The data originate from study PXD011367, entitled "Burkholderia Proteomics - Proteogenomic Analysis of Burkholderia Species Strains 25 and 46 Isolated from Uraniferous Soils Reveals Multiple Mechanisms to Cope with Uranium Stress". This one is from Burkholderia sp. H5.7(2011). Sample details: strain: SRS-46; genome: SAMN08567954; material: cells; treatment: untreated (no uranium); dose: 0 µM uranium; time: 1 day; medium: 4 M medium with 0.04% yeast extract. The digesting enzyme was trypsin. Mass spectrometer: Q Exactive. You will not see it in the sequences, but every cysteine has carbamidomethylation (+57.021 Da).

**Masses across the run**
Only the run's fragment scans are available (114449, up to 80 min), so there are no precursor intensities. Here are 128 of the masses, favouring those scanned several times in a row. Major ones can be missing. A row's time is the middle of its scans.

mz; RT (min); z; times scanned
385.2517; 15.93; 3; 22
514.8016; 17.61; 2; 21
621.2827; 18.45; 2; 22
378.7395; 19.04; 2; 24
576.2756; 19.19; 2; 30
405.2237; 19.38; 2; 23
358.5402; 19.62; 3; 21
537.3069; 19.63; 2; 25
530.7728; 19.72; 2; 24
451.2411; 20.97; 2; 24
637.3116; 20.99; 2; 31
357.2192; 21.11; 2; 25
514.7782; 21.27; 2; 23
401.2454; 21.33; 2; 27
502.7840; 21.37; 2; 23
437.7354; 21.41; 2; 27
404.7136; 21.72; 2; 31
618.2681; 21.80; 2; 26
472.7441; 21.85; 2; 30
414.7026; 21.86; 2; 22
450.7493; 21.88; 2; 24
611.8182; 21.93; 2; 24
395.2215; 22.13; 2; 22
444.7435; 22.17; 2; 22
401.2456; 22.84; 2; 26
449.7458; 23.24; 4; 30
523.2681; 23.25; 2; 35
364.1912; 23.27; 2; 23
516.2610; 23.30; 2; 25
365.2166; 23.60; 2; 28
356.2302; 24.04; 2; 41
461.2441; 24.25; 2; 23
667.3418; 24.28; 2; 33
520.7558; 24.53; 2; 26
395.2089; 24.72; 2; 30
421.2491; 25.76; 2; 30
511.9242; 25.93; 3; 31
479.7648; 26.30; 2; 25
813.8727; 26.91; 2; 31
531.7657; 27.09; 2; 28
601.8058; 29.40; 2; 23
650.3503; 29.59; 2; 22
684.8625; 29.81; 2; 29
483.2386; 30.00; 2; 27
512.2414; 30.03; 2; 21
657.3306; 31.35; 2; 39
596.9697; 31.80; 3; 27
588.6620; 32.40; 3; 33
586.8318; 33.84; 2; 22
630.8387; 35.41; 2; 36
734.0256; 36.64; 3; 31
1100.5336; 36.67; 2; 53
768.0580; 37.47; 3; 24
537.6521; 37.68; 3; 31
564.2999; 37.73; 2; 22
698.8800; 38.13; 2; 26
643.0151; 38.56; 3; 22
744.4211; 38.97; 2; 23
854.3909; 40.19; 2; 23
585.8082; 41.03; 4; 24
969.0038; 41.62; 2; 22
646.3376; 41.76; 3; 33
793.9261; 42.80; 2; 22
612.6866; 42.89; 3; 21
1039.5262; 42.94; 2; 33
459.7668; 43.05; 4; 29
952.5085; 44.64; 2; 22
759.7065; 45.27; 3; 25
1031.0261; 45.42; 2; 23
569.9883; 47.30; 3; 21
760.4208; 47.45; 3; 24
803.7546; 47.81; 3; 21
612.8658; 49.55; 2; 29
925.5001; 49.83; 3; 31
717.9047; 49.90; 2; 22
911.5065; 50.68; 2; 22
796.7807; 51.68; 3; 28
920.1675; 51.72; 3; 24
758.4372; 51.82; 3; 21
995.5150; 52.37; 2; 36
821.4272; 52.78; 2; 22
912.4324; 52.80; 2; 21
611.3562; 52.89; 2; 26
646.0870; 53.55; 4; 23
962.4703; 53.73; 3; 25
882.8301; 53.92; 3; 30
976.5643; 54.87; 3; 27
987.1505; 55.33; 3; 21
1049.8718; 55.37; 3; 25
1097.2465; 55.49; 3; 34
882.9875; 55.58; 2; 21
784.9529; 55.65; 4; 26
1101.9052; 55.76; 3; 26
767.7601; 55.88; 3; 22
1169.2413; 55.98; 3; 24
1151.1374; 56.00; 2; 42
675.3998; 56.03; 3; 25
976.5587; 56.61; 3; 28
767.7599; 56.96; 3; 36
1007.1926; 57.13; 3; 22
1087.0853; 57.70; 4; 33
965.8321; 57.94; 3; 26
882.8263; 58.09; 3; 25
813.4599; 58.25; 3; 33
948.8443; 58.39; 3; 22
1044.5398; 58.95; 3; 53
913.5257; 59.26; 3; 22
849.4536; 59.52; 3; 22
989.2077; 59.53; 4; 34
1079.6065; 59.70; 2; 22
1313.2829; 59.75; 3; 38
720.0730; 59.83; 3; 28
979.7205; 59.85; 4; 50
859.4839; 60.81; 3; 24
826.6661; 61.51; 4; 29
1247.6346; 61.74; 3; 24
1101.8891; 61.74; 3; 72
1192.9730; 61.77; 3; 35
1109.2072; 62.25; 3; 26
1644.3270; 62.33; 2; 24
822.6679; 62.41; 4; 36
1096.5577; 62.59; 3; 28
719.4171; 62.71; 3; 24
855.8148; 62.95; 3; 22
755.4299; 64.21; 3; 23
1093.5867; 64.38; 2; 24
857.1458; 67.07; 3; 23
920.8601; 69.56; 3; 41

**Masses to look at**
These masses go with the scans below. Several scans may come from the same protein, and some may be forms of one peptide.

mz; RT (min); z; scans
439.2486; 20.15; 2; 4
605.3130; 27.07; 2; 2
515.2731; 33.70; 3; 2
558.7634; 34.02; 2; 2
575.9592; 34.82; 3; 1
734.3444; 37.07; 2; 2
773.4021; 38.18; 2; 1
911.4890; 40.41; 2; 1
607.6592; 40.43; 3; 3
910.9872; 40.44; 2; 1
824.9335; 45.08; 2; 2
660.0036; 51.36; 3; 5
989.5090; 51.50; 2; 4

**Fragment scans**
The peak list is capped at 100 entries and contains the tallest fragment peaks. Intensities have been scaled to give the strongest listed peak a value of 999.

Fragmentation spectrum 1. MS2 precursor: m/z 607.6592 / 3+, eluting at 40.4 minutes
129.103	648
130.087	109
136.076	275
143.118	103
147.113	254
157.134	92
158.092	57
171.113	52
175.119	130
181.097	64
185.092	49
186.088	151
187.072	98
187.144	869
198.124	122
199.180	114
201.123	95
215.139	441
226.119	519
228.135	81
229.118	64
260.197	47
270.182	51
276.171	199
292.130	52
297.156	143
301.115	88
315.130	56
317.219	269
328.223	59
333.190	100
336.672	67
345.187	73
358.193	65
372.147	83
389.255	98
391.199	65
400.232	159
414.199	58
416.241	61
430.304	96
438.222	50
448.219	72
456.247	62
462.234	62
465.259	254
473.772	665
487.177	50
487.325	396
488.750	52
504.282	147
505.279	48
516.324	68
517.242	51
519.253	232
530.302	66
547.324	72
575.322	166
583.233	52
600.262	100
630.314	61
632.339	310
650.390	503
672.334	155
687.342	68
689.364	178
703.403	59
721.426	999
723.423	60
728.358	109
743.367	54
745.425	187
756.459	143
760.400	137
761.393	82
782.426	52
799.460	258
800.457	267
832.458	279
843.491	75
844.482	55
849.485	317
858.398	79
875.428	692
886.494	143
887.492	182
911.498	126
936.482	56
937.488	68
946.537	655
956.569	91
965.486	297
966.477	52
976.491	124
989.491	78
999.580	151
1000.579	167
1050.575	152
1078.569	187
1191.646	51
Peak assignments: 129.103 [y(1)-H2O], 130.087 [y(1)-NH3], 136.076 [imm Y], 143.118 [internal GI-CO], 147.113 [y(1)], 158.092 [internal AN-CO], 171.113 [internal GI], 186.088 [internal AN], 187.072 [internal DA], 198.124 [internal PQ-CO], 201.123 [internal LD-CO], 226.119 [internal PQ], 228.135 [internal GIG], 229.118 [internal LD], 260.197 [y(2)], 276.171 [b(2)], 292.130 [internal AYG], 297.156 [internal PQA], 301.115 [internal DAN], 317.219 [y(3)], 336.672 [b(6)-NH3(2+)], 345.187 [b(6)(2+)], 389.255 [b(3)], 391.199 [internal YGIG], 414.199 [internal LDAN], 430.304 [y(4)], 438.222 [b(8)(2+)], 465.259 [y(9)-NH3(2+)], 473.772 [y(9)(2+)], 487.325 [y(5)], 504.282 [b(4)], 517.242 [internal PQAYG], 547.324 [a(5)], 575.322 [b(5)], 650.390 [y(6)], 672.334 [b(6)-NH3], 689.364 [b(6)], 721.426 [y(7)], 743.367 [b(7)-NH3], 760.400 [b(7)], 832.458 [y(8)-NH3], 849.485 [y(8)], 858.398 [b(8)-NH3], 875.428 [b(8)], 946.537 [y(9)]
Candidates, best first:
1. FKLDANADPQAYGIGIK [99%]
From: Electron transfer flavoprotein-ubiquinone oxidoreductase (CO711_19460, A0ABN5D020, Burkholderia cepacia)
Likely interfering peptide: RPYIYTGGGIILADASR/3 at m/z 608.33, with 175.119 [y(1)], 333.190 [y(3)], 448.219 [y(4)], 519.253 [y(5)], 632.339 [y(6)], 745.425 [y(7)], 965.486 [b(9)], 1078.569 [b(10)]

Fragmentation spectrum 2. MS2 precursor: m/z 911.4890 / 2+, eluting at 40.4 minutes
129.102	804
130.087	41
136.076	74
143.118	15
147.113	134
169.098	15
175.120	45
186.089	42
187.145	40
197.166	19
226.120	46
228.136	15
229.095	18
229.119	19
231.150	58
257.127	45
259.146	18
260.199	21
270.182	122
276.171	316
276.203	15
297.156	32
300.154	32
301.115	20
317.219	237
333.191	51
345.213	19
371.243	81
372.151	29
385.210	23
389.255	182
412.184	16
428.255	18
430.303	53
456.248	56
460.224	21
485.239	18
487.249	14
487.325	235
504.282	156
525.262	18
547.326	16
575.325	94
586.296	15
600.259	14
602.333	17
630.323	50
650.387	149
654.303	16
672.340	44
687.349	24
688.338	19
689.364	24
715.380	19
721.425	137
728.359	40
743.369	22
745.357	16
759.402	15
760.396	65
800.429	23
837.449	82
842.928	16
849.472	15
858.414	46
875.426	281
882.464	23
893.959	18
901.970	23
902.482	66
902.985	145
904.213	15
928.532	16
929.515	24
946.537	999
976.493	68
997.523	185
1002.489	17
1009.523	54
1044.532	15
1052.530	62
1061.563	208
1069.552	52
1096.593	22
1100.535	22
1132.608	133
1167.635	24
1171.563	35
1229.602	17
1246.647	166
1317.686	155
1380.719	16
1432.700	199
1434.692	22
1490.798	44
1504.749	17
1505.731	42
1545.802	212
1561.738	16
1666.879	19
Peak assignments: 129.102 [y(1)-H2O], 130.087 [y(1)-NH3], 136.076 [imm Y], 147.113 [y(1)], 186.089 [internal AN], 226.120 [internal PQ], 228.136 [internal GIG], 229.119 [internal LD], 257.127 [internal ANA], 259.146 [b(2)-NH3], 260.199 [y(2)], 276.171 [b(2)], 297.156 [internal PQA], 300.154 [internal LDA], 301.115 [internal DAN], 317.219 [y(3)], 371.243 [b(3)-H2O], 372.151 [internal DANA], 389.255 [b(3)], 412.184 [internal ADPQ], 430.303 [y(4)], 487.249 [b(4)-NH3], 487.325 [y(5)], 504.282 [b(4)], 547.326 [a(5)], 575.325 [b(5)], 586.296 [b(11)(2+)], 630.323 [internal PQAYGI], 650.387 [y(6)], 672.340 [b(6)-NH3], 689.364 [b(6)], 721.425 [y(7)], 743.369 [b(7)-NH3], 760.396 [b(7)], 837.449 [y(16)(2+)], 849.472 [y(8)], 875.426 [b(8)], 901.970 [p-H2O(2+)], 902.482 [p-NH3(2+)], 902.985 [p-NH3(2+) isotope], 929.515 [y(9)-NH3], 946.537 [y(9)], 1044.532 [y(10)-NH3], 1061.563 [y(10)], 1100.535 [b(10)], 1132.608 [y(11)], 1171.563 [b(11)], 1229.602 [y(12)-NH3], 1246.647 [y(12)], 1317.686 [y(13)], 1432.700 [y(14)], 1504.749 [b(14)], 1545.802 [y(15)]
Candidates, best first:
1. FKLDANADPQAYGIGIK isolated at M+1 [99%]
From: Electron transfer flavoprotein-ubiquinone oxidoreductase (CO711_19460, A0ABN5D020, Burkholderia cepacia)

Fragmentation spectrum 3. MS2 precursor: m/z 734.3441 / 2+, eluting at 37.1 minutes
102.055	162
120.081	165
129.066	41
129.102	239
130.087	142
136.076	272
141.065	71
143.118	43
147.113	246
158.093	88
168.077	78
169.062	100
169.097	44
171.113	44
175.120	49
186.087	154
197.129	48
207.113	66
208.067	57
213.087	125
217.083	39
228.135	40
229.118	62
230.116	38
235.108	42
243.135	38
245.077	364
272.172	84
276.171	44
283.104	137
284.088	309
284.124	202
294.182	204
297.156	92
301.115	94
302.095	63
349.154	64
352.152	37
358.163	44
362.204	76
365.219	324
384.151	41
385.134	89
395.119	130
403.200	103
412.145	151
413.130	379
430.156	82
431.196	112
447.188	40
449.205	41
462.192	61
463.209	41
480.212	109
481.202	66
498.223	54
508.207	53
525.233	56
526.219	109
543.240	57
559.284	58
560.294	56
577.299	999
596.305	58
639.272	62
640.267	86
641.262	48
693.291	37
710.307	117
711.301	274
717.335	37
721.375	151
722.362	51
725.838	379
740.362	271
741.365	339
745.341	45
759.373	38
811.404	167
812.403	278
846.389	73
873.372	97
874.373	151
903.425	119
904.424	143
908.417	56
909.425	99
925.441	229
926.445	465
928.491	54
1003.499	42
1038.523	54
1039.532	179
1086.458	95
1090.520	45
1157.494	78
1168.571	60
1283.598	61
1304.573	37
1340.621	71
Peak assignments: 102.055 [imm E], 120.081 [imm F], 129.102 [y(1)-H2O], 130.087 [y(1)-NH3], 136.076 [imm Y], 147.113 [y(1)], 158.093 [a(2)], 168.077 [b(2)-H2O], 169.062 [b(2)-NH3], 186.087 [b(2)], 207.113 [internal AY-CO], 213.087 [internal PD], 217.083 [internal DE-CO], 228.135 [internal LN], 235.108 [internal AY], 243.135 [internal EL], 245.077 [internal DE], 276.171 [y(2)-H2O], 283.104 [b(3)-H2O], 284.088 [b(3)-NH3], 284.124 [internal PDA], 294.182 [y(2)], 301.115 [b(3)], 349.154 [internal NAY], 358.163 [internal DEL], 365.219 [y(3)], 412.145 [b(4)-H2O], 413.130 [b(4)-NH3], 430.156 [b(4)], 431.196 [internal PDAF], 447.188 [internal AYPD], 525.233 [b(5)-H2O], 526.219 [b(5)-NH3], 543.240 [b(5)], 559.284 [y(5)-H2O], 577.299 [y(5)], 639.272 [b(6)-H2O], 710.307 [b(7)-H2O], 711.301 [b(7)-NH3], 740.362 [y(6)], 811.404 [y(7)], 873.372 [b(8)-H2O], 908.417 [y(8)-NH3], 925.441 [y(8)], 1038.523 [y(9)]
Candidates, best first:
1. QGDELNAYPDAFK [99%]
From: a variant or close relative of Electron transfer flavoprotein-ubiquinone oxidoreductase (CO711_19460, A0ABN5D020, Burkholderia cepacia)

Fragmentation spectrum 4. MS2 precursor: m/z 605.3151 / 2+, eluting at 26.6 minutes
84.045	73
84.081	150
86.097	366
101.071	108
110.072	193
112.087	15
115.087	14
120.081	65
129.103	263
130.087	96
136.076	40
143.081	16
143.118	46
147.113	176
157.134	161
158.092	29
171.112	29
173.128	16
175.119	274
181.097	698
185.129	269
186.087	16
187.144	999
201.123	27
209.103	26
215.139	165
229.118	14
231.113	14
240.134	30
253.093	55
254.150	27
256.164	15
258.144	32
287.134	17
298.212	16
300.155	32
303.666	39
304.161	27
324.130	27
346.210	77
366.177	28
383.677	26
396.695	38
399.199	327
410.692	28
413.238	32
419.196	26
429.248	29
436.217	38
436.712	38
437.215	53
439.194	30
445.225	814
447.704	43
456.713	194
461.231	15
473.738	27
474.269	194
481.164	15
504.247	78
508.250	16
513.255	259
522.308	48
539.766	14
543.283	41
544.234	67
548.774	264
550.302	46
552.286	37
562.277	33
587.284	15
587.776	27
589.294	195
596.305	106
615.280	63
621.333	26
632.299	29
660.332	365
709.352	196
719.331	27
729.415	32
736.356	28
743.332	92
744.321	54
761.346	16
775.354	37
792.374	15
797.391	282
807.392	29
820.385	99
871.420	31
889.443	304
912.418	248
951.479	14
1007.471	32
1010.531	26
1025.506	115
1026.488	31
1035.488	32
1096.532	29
Peak assignments: 84.045 [imm E-H2O], 86.097 [imm L/I], 110.072 [imm H], 112.087 [imm R-NH3], 143.118 [internal AV-CO], 157.134 [a(2)], 158.092 [y(1)-NH3], 171.112 [internal AV], 175.119 [y(1)], 185.129 [b(2)], 201.123 [internal LD-CO], 209.103 [internal HA], 229.118 [internal LD], 253.093 [internal DH], 287.134 [y(2)-NH3], 298.212 [b(3)], 300.155 [internal ALD], 304.161 [y(2)], 324.130 [internal DHA], 366.177 [internal LDH], 399.199 [y(7)(2+)], 413.238 [b(4)], 437.215 [internal ALDH], 447.704 [y(8)-H2O(2+)], 456.713 [y(8)(2+)], 474.269 [y(4)], 504.247 [y(9)-H2O(2+)], 513.255 [y(9)(2+)], 522.308 [a(5)], 539.766 [y(10)-H2O(2+)], 548.774 [y(10)(2+)], 550.302 [b(5)], 589.294 [y(5)], 596.305 [p-H2O(2+)], 621.333 [b(6)], 660.332 [y(6)], 736.356 [b(7)], 797.391 [y(7)], 807.392 [b(8)], 912.418 [y(8)], 1025.506 [y(9)], 1096.532 [y(10)]
Candidates, best first:
1. LALDHADAVER [99%]
From: Alpha/beta hydrolase fold family protein (DM43_5783, A0AA88Z899, Burkholderia cepacia)

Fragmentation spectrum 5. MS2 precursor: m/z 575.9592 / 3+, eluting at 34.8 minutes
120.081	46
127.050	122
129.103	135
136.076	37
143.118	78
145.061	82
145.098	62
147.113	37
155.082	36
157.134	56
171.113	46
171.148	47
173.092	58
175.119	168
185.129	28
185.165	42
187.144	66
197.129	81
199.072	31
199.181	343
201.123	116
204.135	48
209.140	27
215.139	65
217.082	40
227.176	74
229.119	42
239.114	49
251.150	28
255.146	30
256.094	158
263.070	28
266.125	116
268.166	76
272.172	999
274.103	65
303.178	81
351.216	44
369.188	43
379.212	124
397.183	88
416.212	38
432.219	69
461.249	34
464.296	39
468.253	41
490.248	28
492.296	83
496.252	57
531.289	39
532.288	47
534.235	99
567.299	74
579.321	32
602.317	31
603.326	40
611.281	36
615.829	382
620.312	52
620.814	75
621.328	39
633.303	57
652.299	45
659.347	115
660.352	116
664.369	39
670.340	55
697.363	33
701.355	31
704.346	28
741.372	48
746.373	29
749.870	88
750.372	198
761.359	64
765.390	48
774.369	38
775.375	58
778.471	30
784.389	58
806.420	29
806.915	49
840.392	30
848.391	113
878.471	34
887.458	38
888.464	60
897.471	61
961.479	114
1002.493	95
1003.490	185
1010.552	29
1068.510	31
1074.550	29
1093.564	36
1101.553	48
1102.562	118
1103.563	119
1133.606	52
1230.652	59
Peak assignments: 127.050 [b(2)-H2O], 145.061 [b(2)], 175.119 [y(1)], 255.146 [y(2)-NH3], 256.094 [b(3)-H2O], 266.125 [internal GAH], 272.172 [y(2)], 274.103 [b(3)], 369.188 [y(3)-H2O], 379.212 [internal IGAH], 534.235 [y(4)], 633.303 [y(5)], 652.299 [b(7)], 670.340 [b(14)(2+)], 697.363 [y(7)-CH4SO], 704.346 [y(6)], 761.359 [y(7)], 765.390 [b(8)], 848.391 [y(8)], 878.471 [b(9)], 961.479 [y(9)], 1074.550 [y(10)], 1093.564 [b(12)]
Candidates, best first:
1. GSEIGAHILSGAVM[+15.9949]DPR [99%]
From: Electron transfer flavoprotein-ubiquinone oxidoreductase (CO711_19460, A0ABN5D020, Burkholderia cepacia)

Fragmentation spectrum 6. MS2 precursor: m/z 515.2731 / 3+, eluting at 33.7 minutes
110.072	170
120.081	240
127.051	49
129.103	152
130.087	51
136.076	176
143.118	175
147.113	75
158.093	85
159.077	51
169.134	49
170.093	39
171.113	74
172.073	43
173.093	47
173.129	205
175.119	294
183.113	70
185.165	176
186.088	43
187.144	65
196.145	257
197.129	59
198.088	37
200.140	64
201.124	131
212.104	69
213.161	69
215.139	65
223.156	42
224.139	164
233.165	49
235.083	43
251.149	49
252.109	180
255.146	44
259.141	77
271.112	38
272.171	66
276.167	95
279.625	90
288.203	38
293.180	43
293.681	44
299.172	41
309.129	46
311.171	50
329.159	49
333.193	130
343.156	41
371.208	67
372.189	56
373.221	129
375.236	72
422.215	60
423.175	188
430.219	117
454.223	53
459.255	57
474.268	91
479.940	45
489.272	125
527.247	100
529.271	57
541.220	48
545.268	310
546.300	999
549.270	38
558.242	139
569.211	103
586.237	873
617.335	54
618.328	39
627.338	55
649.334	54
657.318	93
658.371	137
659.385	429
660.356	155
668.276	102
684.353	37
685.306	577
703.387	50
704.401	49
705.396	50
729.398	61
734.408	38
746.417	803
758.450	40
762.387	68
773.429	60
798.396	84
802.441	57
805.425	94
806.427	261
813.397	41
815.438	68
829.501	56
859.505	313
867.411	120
Peak assignments: 110.072 [imm H], 136.076 [imm Y], 143.118 [internal LG-CO], 158.093 [y(1)-NH3], 171.113 [internal LG], 172.073 [internal GN], 173.129 [internal IS-CO], 175.119 [y(1)], 183.113 [internal IS-H2O], 185.165 [internal VI-CO], 201.124 [internal IS], 213.161 [internal VI], 235.083 [b(2)-NH3], 252.109 [b(2)], 259.141 [y(2)-NH3], 276.167 [y(2)], 309.129 [b(3)], 343.156 [b(6)(2+)], 372.189 [internal SLGN], 375.236 [y(3)], 423.175 [b(4)], 529.271 [y(5)-NH3], 546.300 [y(5)], 558.242 [a(5)], 569.211 [b(5)-NH3], 586.237 [b(5)], 659.385 [y(6)], 668.276 [b(6)-NH3], 685.306 [b(6)], 746.417 [y(7)], 798.396 [b(7)], 859.505 [y(8)], 867.411 [b(8)-H2O]
Candidates, best first:
1. NHGNYVISLGNVTR [99%]
From: Electron transfer flavoprotein-ubiquinone oxidoreductase (CO711_19460, A0ABN5D020, Burkholderia cepacia)

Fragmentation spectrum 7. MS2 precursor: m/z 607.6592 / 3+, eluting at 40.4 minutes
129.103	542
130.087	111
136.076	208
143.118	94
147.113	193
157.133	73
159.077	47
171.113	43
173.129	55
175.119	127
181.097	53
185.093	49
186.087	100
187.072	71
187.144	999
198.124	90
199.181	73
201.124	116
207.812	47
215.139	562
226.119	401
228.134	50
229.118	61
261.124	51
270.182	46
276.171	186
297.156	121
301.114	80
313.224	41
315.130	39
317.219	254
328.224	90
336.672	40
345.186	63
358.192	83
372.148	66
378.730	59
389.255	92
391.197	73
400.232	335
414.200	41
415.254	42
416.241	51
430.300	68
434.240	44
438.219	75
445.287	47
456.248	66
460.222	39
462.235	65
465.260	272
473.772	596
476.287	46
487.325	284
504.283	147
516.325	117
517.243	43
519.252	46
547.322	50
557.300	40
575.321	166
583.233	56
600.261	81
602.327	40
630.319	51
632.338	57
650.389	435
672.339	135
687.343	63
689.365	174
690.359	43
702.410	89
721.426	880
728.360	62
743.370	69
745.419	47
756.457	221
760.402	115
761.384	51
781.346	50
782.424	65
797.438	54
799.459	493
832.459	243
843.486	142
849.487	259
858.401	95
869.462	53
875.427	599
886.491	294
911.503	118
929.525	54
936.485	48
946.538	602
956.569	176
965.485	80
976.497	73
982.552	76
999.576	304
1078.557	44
The same precursor as scan 1 and at about the same time. The peaks in common include that scan's y(3), y(4), y(5), y(6), y(7), y(8), y(9) and y(9)(2+).
Peak assignments: 129.103 [y(1)-H2O], 130.087 [y(1)-NH3], 136.076 [imm Y], 143.118 [internal GI-CO], 147.113 [y(1)], 159.077 [internal DA-CO], 171.113 [internal GI], 186.087 [internal AN], 187.072 [internal DA], 198.124 [internal PQ-CO], 201.124 [internal LD-CO], 226.119 [internal PQ], 228.134 [internal GIG], 229.118 [internal LD], 276.171 [b(2)], 297.156 [internal PQA], 301.114 [internal DAN], 317.219 [y(3)], 336.672 [b(6)-NH3(2+)], 345.186 [b(6)(2+)], 389.255 [b(3)], 391.197 [internal YGIG], 414.200 [internal LDAN], 430.300 [y(4)], 438.219 [b(8)(2+)], 460.222 [internal PQAY], 465.260 [y(9)-NH3(2+)], 473.772 [y(9)(2+)], 476.287 [a(4)], 487.325 [y(5)], 504.283 [b(4)], 517.243 [internal PQAYG], 547.322 [a(5)], 575.321 [b(5)], 650.389 [y(6)], 672.339 [b(6)-NH3], 689.365 [b(6)], 721.426 [y(7)], 743.370 [b(7)-NH3], 760.402 [b(7)], 832.459 [y(8)-NH3], 849.487 [y(8)], 858.401 [b(8)-NH3], 875.427 [b(8)], 946.538 [y(9)]
Candidates, best first:
1. FKLDANADPQAYGIGIK [99%]
From: Electron transfer flavoprotein-ubiquinone oxidoreductase (CO711_19460, A0ABN5D020, Burkholderia cepacia)
Likely interfering peptide: RPYIYTGGGIILADASR/3 at m/z 608.33, with 175.119 [y(1)], 519.252 [y(5)], 632.338 [y(6)], 745.419 [y(7)], 965.485 [b(9)]

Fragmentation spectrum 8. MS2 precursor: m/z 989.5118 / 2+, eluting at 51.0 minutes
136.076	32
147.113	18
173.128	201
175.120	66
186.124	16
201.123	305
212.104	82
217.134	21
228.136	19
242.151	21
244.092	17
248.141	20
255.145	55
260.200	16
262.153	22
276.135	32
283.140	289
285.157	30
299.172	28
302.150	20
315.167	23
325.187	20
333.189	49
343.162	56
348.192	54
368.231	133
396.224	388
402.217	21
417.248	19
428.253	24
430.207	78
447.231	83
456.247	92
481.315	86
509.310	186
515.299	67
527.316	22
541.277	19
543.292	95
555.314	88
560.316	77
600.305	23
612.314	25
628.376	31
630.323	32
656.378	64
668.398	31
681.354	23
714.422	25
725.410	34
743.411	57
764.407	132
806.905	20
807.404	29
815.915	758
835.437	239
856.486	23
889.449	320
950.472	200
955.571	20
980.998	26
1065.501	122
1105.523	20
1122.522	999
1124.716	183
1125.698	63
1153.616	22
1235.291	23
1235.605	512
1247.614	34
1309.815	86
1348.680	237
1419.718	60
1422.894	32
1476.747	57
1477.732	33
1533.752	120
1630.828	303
Peak assignments: 173.128 [a(2)], 175.120 [y(1)], 201.123 [b(2)], 212.104 [internal PGG], 228.136 [internal LN], 242.151 [internal GAL], 244.092 [internal DAG], 262.153 [y(2)], 276.135 [internal AGF], 283.140 [internal PGGA], 299.172 [internal LNA], 302.150 [internal FPG], 333.189 [y(3)], 348.192 [b(3)], 396.224 [internal PGGAL], 430.207 [y(4)-NH3], 447.231 [y(4)], 509.310 [internal PGGALI], 541.277 [b(6)-H2O], 543.292 [y(5)-NH3], 560.316 [y(5)], 612.314 [b(7)-H2O], 630.323 [b(7)], 743.411 [b(8)], 764.407 [y(7)], 806.905 [y(17)-H2O(2+)], 807.404 [y(17)-NH3(2+)], 815.915 [y(17)(2+)], 835.437 [y(8)], 856.486 [b(9)], 889.449 [y(18)(2+)], 950.472 [y(9)], 980.998 [p-NH3(2+)], 1065.501 [y(10)], 1122.522 [y(11)], 1235.605 [y(12)], 1348.680 [y(13)], 1419.718 [y(14)], 1476.747 [y(15)], 1533.752 [y(16)], 1630.828 [y(17)]
Candidates, best first:
1. TVFPGGALIGDDAGFLNASR [99%]
From: Electron transfer flavoprotein-ubiquinone oxidoreductase (CO711_19460, A0ABN5D020, Burkholderia cepacia)

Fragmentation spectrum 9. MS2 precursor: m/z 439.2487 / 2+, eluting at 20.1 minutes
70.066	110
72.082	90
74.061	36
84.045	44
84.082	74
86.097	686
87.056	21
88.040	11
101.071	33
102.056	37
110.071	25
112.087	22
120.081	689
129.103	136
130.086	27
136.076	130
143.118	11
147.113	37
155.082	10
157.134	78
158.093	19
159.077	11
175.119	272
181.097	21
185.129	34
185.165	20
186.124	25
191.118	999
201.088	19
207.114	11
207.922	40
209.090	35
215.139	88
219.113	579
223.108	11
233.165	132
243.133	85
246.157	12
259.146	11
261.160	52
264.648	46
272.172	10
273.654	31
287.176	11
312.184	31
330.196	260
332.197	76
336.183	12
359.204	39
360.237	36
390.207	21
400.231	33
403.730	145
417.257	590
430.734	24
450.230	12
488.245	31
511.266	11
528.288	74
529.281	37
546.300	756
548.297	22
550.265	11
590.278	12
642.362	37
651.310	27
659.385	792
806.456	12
Peak assignments: 84.045 [imm E-H2O], 84.082 [imm K-NH3], 86.097 [imm L/I], 102.056 [imm E], 112.087 [imm R-NH3], 120.081 [imm F], 158.093 [y(1)-NH3], 175.119 [y(1)], 186.124 [internal GK], 191.118 [a(2)], 215.139 [internal LE-CO], 219.113 [b(2)], 233.165 [internal FL-CO], 243.133 [internal LE], 261.160 [internal FL], 264.648 [y(5)-H2O(2+)], 273.654 [y(5)(2+)], 330.196 [y(6)(2+)], 332.197 [b(3)], 360.237 [y(3)], 400.231 [y(4)-NH3], 403.730 [y(7)(2+)], 417.257 [y(4)], 430.734 [p-NH3(2+)], 528.288 [y(5)-H2O], 546.300 [y(5)], 642.362 [y(6)-NH3], 659.385 [y(6)], 806.456 [y(7)]
Candidates, best first:
1. AFLEGGKR [99%]
From: Electron transfer flavoprotein-ubiquinone oxidoreductase (CO711_19460, A0ABN5D020, Burkholderia cepacia)

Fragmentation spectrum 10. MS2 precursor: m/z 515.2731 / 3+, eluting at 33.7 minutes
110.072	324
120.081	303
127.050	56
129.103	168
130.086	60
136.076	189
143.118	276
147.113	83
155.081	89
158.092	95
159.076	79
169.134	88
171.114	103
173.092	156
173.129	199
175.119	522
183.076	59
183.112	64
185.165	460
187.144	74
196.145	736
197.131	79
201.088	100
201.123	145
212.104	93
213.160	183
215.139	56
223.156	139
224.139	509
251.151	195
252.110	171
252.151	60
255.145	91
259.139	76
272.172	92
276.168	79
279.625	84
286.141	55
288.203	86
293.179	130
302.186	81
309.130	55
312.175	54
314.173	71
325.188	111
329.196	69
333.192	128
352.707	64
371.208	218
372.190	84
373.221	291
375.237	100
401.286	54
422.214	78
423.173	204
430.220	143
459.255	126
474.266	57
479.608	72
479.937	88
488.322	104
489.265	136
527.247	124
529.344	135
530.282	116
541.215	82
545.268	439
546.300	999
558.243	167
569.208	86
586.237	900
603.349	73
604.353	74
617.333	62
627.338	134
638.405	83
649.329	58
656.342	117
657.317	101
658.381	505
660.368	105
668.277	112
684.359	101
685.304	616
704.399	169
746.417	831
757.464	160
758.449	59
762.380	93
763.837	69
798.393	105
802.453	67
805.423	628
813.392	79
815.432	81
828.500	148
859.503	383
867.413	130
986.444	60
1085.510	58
Same precursor as scan 6 and at about the same time. Shared peaks include that scan's b(6), b(7), y(1), y(2), y(3), y(5), y(7) and y(8).
Peak assignments: 110.072 [imm H], 136.076 [imm Y], 158.092 [y(1)-NH3], 175.119 [y(1)], 252.110 [b(2)], 259.139 [y(2)-NH3], 276.168 [y(2)], 309.130 [b(3)], 372.190 [internal SLGN], 375.237 [y(3)], 423.173 [b(4)], 546.300 [y(5)], 558.243 [a(5)], 569.208 [b(5)-NH3], 586.237 [b(5)], 668.277 [b(6)-NH3], 685.304 [b(6)], 746.417 [y(7)], 798.393 [b(7)], 859.503 [y(8)], 867.413 [b(8)-H2O]
Candidates, best first:
1. NHGNYVISLGNVTR [99%]
From: Electron transfer flavoprotein-ubiquinone oxidoreductase (CO711_19460, A0ABN5D020, Burkholderia cepacia)

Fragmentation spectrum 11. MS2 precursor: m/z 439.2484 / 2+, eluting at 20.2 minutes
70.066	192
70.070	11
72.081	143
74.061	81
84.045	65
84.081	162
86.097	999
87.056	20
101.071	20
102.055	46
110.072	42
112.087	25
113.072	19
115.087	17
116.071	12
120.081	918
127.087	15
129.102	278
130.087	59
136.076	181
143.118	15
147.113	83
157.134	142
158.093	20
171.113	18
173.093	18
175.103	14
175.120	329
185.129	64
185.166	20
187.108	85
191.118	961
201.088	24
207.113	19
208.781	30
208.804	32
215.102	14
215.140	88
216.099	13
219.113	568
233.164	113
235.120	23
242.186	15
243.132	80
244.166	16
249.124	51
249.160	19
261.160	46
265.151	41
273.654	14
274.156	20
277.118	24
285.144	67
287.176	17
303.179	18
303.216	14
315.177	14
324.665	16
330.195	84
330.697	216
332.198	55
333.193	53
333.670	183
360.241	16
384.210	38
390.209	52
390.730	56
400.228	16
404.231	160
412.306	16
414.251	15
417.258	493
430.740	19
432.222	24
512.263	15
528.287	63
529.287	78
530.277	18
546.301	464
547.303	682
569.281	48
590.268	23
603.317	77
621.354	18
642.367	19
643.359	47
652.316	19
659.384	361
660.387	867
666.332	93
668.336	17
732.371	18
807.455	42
The same precursor as scan 9 and at about the same time. Shared peaks include scan 9's b(2), b(3), y(1), y(4), y(5), y(5)(2+), y(6) and y(6)(2+).
Peak assignments: 84.045 [imm E-H2O], 84.081 [imm K-NH3], 86.097 [imm L/I], 102.055 [imm E], 112.087 [imm R-NH3], 120.081 [imm F], 158.093 [y(1)-NH3], 175.120 [y(1)], 191.118 [a(2)], 219.113 [b(2)], 233.164 [internal FL-CO], 261.160 [internal FL], 273.654 [y(5)(2+)], 303.216 [y(2)], 330.195 [y(6)(2+)], 332.198 [b(3)], 400.228 [y(4)-NH3], 417.258 [y(4)], 430.740 [p-NH3(2+)], 528.287 [y(5)-H2O], 546.301 [y(5)], 659.384 [y(6)]
Candidates, best first:
1. AFLEGGKR [99%]
From: Electron transfer flavoprotein-ubiquinone oxidoreductase (CO711_19460, A0ABN5D020, Burkholderia cepacia)

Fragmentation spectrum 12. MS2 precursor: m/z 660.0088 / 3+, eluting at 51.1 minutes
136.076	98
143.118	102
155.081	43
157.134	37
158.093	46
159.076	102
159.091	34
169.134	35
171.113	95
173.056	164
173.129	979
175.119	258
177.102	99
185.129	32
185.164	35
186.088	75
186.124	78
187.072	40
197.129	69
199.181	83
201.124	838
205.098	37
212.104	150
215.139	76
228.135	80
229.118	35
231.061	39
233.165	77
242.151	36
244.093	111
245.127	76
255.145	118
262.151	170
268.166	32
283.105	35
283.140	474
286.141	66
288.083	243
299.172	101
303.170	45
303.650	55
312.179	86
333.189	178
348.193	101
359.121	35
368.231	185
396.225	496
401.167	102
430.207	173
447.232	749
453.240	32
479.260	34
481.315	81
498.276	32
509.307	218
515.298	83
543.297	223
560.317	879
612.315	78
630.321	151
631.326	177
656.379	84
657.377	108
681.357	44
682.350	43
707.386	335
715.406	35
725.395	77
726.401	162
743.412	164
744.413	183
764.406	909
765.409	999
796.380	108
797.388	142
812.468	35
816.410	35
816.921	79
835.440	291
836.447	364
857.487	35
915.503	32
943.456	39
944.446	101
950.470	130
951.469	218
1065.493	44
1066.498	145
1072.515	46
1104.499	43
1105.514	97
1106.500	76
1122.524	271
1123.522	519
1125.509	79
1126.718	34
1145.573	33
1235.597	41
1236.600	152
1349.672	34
The same neutral mass as scan 8, at another charge and at about the same time. Recurring here: scan 8's y(4), y(5), y(7), y(8), y(9), y(10), y(11) and y(12).
Peak assignments: 143.118 [internal IG-CO], 155.081 [internal PG], 157.134 [internal AL-CO], 158.093 [y(1)-NH3], 159.076 [internal AS], 171.113 [internal IG], 173.056 [internal GD], 173.129 [a(2)], 175.119 [y(1)], 177.102 [internal GF-CO], 185.129 [internal AL], 186.088 [internal NA], 187.072 [internal DA], 201.124 [b(2)], 205.098 [internal GF], 212.104 [internal PGG], 228.135 [internal LN], 231.061 [internal DD], 242.151 [internal GAL], 244.093 [internal DAG], 245.127 [y(2)-NH3], 262.151 [y(2)], 283.140 [internal PGGA], 286.141 [internal IGD], 288.083 [internal GDD], 299.172 [internal LNA], 333.189 [y(3)], 348.193 [b(3)], 359.121 [internal GDDA], 396.225 [internal PGGAL], 401.167 [internal IGDD], 430.207 [y(4)-NH3], 447.232 [y(4)], 509.307 [internal PGGALI], 560.317 [y(5)], 612.315 [b(7)-H2O], 630.321 [b(7)], 707.386 [y(6)], 725.395 [b(8)-H2O], 743.412 [b(8)], 764.406 [y(7)], 835.440 [y(8)], 950.470 [y(9)], 1065.493 [y(10)], 1104.499 [y(11)-H2O], 1122.524 [y(11)], 1235.597 [y(12)]
Candidates, best first:
1. TVFPGGALIGDDAGFLNASR [99%]
From: Electron transfer flavoprotein-ubiquinone oxidoreductase (CO711_19460, A0ABN5D020, Burkholderia cepacia)

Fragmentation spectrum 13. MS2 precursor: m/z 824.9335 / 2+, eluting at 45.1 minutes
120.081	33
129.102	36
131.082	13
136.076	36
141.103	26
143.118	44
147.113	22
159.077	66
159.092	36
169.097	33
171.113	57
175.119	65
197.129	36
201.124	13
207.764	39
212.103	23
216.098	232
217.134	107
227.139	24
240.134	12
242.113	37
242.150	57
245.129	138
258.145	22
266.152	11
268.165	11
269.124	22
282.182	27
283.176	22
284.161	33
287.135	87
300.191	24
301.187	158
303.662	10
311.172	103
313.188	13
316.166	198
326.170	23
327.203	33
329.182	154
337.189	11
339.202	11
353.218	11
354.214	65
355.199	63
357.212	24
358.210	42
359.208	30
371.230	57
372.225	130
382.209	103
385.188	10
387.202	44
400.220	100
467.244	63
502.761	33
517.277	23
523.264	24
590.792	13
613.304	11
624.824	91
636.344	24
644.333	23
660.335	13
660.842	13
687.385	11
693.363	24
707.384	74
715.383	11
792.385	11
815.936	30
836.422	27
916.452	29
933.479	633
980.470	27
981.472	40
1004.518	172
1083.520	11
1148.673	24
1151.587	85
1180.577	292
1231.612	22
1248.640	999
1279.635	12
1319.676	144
Peak assignments: 120.081 [imm F], 131.082 [a(2)], 136.076 [imm Y], 159.077 [b(2)], 175.119 [y(1)], 216.098 [b(3)], 301.187 [a(4)], 311.172 [b(4)-H2O], 329.182 [b(4)], 372.225 [a(5)], 382.209 [b(5)-H2O], 400.220 [b(5)], 644.333 [b(7)], 660.842 [y(12)(2+)], 687.385 [a(8)], 715.383 [b(8)], 916.452 [y(8)-H2O], 1231.612 [y(11)-H2O]
Candidates, best first:
1. SAGLAPFAPEALDAYR [50%]
From: Alpha/beta hydrolase fold family protein (DM43_5783, A0AA88Z899, Burkholderia cepacia), if the peptide is right

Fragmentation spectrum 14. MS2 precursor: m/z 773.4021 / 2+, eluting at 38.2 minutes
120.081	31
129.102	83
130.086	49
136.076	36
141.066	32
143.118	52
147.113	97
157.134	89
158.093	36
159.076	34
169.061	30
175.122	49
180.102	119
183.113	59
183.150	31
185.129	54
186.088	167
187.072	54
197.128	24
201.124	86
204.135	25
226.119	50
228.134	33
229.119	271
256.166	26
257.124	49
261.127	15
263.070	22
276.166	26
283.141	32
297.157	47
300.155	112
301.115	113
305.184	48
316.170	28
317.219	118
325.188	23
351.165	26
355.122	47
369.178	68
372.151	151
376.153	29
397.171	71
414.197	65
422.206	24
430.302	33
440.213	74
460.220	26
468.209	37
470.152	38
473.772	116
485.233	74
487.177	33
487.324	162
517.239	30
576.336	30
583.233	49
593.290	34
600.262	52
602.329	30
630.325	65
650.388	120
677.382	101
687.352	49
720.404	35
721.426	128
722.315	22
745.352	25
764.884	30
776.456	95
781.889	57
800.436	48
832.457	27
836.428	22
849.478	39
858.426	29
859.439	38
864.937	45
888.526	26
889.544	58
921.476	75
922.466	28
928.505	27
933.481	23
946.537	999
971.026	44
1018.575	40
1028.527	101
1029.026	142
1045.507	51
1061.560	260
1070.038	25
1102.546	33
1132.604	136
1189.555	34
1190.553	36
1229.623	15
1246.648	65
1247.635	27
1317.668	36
Against scan 1, the neutral mass is about 275.17 Da lighter. Shared peaks include that scan's y(3), y(4), y(5), y(6), y(7), y(8), y(9) and y(9)(2+). Moved by the same mass: that scan's b(4) to 229.119 (b(2) here), b(5) to 300.155 (b(3) here), b(6) to 414.197 (b(4) here), b(7) to 485.233 (b(5) here), b(8) to 600.262 (b(6) here).
Peak assignments: 129.102 [y(1)-H2O], 130.086 [y(1)-NH3], 136.076 [imm Y], 147.113 [y(1)], 158.093 [internal AN-CO], 159.076 [internal DA-CO], 186.088 [internal AN], 187.072 [internal DA], 201.124 [a(2)], 226.119 [internal PQ], 228.134 [internal GIG], 229.119 [b(2)], 257.124 [internal ANA], 297.157 [internal PQA], 300.155 [b(3)], 301.115 [internal DAN], 317.219 [y(3)], 372.151 [internal DANA], 397.171 [b(4)-NH3], 414.197 [b(4)], 430.302 [y(4)], 460.220 [internal PQAY], 468.209 [b(5)-NH3], 473.772 [y(9)(2+)], 485.233 [b(5)], 487.324 [y(5)], 517.239 [internal PQAYG], 583.233 [b(6)-NH3], 600.262 [b(6)], 630.325 [internal PQAYGI], 650.388 [y(6)], 721.426 [y(7)], 764.884 [p-NH3(2+)], 832.457 [y(8)-NH3], 849.478 [y(8)], 946.537 [y(9)], 1061.560 [y(10)], 1132.604 [y(11)], 1229.623 [y(12)-NH3], 1246.648 [y(12)]
Candidates, best first:
1. LDANADPQAYGIGIK [99%]
From: Electron transfer flavoprotein-ubiquinone oxidoreductase (CO711_19460, A0ABN5D020, Burkholderia cepacia)
Likely interfering peptide: ALDNNELVTGTITGK/2 at m/z 773.41, with 185.129 [b(2)], 204.135 [y(2)], 305.184 [y(3)], 576.336 [y(6)], 677.382 [y(7)], 776.456 [y(8)], 1018.575 [y(10)]

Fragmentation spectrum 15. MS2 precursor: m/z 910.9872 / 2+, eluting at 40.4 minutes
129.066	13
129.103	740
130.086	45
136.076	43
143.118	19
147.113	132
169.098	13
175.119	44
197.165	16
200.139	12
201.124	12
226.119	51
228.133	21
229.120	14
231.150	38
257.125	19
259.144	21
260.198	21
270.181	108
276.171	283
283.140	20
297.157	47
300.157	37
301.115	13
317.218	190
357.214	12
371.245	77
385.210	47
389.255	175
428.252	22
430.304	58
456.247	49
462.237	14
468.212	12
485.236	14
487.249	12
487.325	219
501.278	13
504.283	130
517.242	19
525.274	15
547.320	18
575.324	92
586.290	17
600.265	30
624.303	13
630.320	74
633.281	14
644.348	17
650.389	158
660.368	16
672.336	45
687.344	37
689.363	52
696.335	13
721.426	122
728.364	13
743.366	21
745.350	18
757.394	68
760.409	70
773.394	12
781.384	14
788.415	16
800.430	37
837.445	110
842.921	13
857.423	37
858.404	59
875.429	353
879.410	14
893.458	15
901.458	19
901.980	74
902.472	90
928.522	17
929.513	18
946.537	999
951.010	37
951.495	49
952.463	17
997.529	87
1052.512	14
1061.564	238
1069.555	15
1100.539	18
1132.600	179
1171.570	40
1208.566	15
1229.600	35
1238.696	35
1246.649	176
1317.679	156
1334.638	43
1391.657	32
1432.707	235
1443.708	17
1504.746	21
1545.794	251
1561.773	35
The same neutral mass as scan 1, in a different charge state and at about the same time. Shared peaks include that scan's y(1), y(2), y(3), y(4), y(5), y(6), y(7) and y(9).
Peak assignments: 129.103 [y(1)-H2O], 130.086 [y(1)-NH3], 136.076 [imm Y], 147.113 [y(1)], 201.124 [internal LD-CO], 226.119 [internal PQ], 228.133 [internal GIG], 229.120 [internal LD], 257.125 [internal ANA], 259.144 [b(2)-NH3], 260.198 [y(2)], 276.171 [b(2)], 297.157 [internal PQA], 300.157 [internal LDA], 301.115 [internal DAN], 317.218 [y(3)], 357.214 [internal KLD], 371.245 [b(3)-H2O], 389.255 [b(3)], 428.252 [internal KLDA], 430.304 [y(4)], 487.325 [y(5)], 504.283 [b(4)], 517.242 [internal PQAYG], 575.324 [b(5)], 586.290 [b(11)(2+)], 650.389 [y(6)], 672.336 [b(6)-NH3], 689.363 [b(6)], 696.335 [b(13)(2+)], 721.426 [y(7)], 743.366 [b(7)-NH3], 773.394 [y(15)(2+)], 781.384 [b(15)(2+)], 837.445 [y(16)(2+)], 857.423 [b(8)-H2O], 858.404 [b(8)-NH3], 875.429 [b(8)], 901.980 [p-H2O(2+)], 902.472 [p-NH3(2+)], 929.513 [y(9)-NH3], 946.537 [y(9)], 1061.564 [y(10)], 1100.539 [b(10)], 1132.600 [y(11)], 1171.570 [b(11)], 1246.649 [y(12)], 1317.679 [y(13)], 1334.638 [b(12)], 1391.657 [b(13)], 1432.707 [y(14)], 1504.746 [b(14)], 1545.794 [y(15)], 1561.773 [b(15)]
Candidates, best first:
1. FKLDANADPQAYGIGIK [99%]
From: Electron transfer flavoprotein-ubiquinone oxidoreductase (CO711_19460, A0ABN5D020, Burkholderia cepacia)

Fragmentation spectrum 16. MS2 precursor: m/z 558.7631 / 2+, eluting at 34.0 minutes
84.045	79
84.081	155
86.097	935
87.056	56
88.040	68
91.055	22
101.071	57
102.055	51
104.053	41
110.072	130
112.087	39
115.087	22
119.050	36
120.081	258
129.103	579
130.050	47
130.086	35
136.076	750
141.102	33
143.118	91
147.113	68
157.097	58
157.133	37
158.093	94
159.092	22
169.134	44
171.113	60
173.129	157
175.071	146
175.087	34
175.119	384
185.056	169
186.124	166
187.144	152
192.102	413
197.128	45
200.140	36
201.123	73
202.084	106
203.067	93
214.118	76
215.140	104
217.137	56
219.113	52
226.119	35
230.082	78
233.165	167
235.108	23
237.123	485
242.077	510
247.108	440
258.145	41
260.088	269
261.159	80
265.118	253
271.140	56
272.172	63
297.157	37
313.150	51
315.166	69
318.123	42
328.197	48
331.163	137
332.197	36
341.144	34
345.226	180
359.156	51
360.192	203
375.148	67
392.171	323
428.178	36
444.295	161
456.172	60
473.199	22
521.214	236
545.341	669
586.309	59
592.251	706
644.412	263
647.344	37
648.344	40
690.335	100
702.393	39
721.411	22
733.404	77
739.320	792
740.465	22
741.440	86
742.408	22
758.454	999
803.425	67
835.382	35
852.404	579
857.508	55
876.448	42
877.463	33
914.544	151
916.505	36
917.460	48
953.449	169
Peak assignments: 84.045 [imm E-H2O], 86.097 [imm L/I], 102.055 [imm E], 112.087 [imm R-NH3], 120.081 [imm F], 136.076 [imm Y], 158.093 [y(1)-NH3], 175.119 [y(1)], 187.144 [internal TL-CO], 197.128 [internal TL-H2O], 215.140 [internal TL], 219.113 [internal FA], 233.165 [internal LF-CO], 237.123 [a(2)], 247.108 [b(2)-H2O], 261.159 [internal LF], 265.118 [b(2)], 318.123 [y(2)-NH3], 332.197 [internal LFA], 360.192 [b(3)-H2O], 375.148 [y(3)-NH3], 392.171 [y(3)], 521.214 [y(4)], 592.251 [y(5)], 739.320 [y(6)], 835.382 [y(7)-NH3], 852.404 [y(7)], 953.449 [y(8)]
Candidates, best first:
1. YTLFAEGCR [99%]
From: Electron transfer flavoprotein-ubiquinone oxidoreductase (CO711_19460, A0ABN5D020, Burkholderia cepacia)

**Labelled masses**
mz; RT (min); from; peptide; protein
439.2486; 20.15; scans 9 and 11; AFLEGGKR; Electron transfer flavoprotein-ubiquinone oxidoreductase (A0ABN5D020)
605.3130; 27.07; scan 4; LALDHADAVER; Alpha/beta hydrolase fold family protein (A0AA88Z899)
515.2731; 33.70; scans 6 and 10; NHGNYVISLGNVTR; Electron transfer flavoprotein-ubiquinone oxidoreductase (A0ABN5D020)
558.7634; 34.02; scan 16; YTLFAEGCR; Electron transfer flavoprotein-ubiquinone oxidoreductase (A0ABN5D020)
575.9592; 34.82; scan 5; GSEIGAHILSGAVM[+15.9949]DPR; Electron transfer flavoprotein-ubiquinone oxidoreductase (A0ABN5D020)
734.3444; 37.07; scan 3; QGDELNAYPDAFK; a variant or close relative of Electron transfer flavoprotein-ubiquinone oxidoreductase (A0ABN5D020)
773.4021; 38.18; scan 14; LDANADPQAYGIGIK; Electron transfer flavoprotein-ubiquinone oxidoreductase (A0ABN5D020)
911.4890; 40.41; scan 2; FKLDANADPQAYGIGIK isolated at M+1; Electron transfer flavoprotein-ubiquinone oxidoreductase (A0ABN5D020)
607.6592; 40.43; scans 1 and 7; FKLDANADPQAYGIGIK; Electron transfer flavoprotein-ubiquinone oxidoreductase (A0ABN5D020)
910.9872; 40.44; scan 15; FKLDANADPQAYGIGIK; Electron transfer flavoprotein-ubiquinone oxidoreductase (A0ABN5D020)
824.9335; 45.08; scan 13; SAGLAPFAPEALDAYR (uncertain); Alpha/beta hydrolase fold family protein (A0AA88Z899), if the peptide is right
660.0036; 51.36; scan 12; TVFPGGALIGDDAGFLNASR; Electron transfer flavoprotein-ubiquinone oxidoreductase (A0ABN5D020)
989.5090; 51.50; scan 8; TVFPGGALIGDDAGFLNASR; Electron transfer flavoprotein-ubiquinone oxidoreductase (A0ABN5D020)

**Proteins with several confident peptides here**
- Scans 1, 2, 3, 5, 6, 7, 8, 9, 10, 11, 12, 14, 15 and 16: 8 peptides of Electron transfer flavoprotein-ubiquinone oxidoreductase (CO711_19460, A0ABN5D020, Burkholderia cepacia) or of its close relatives.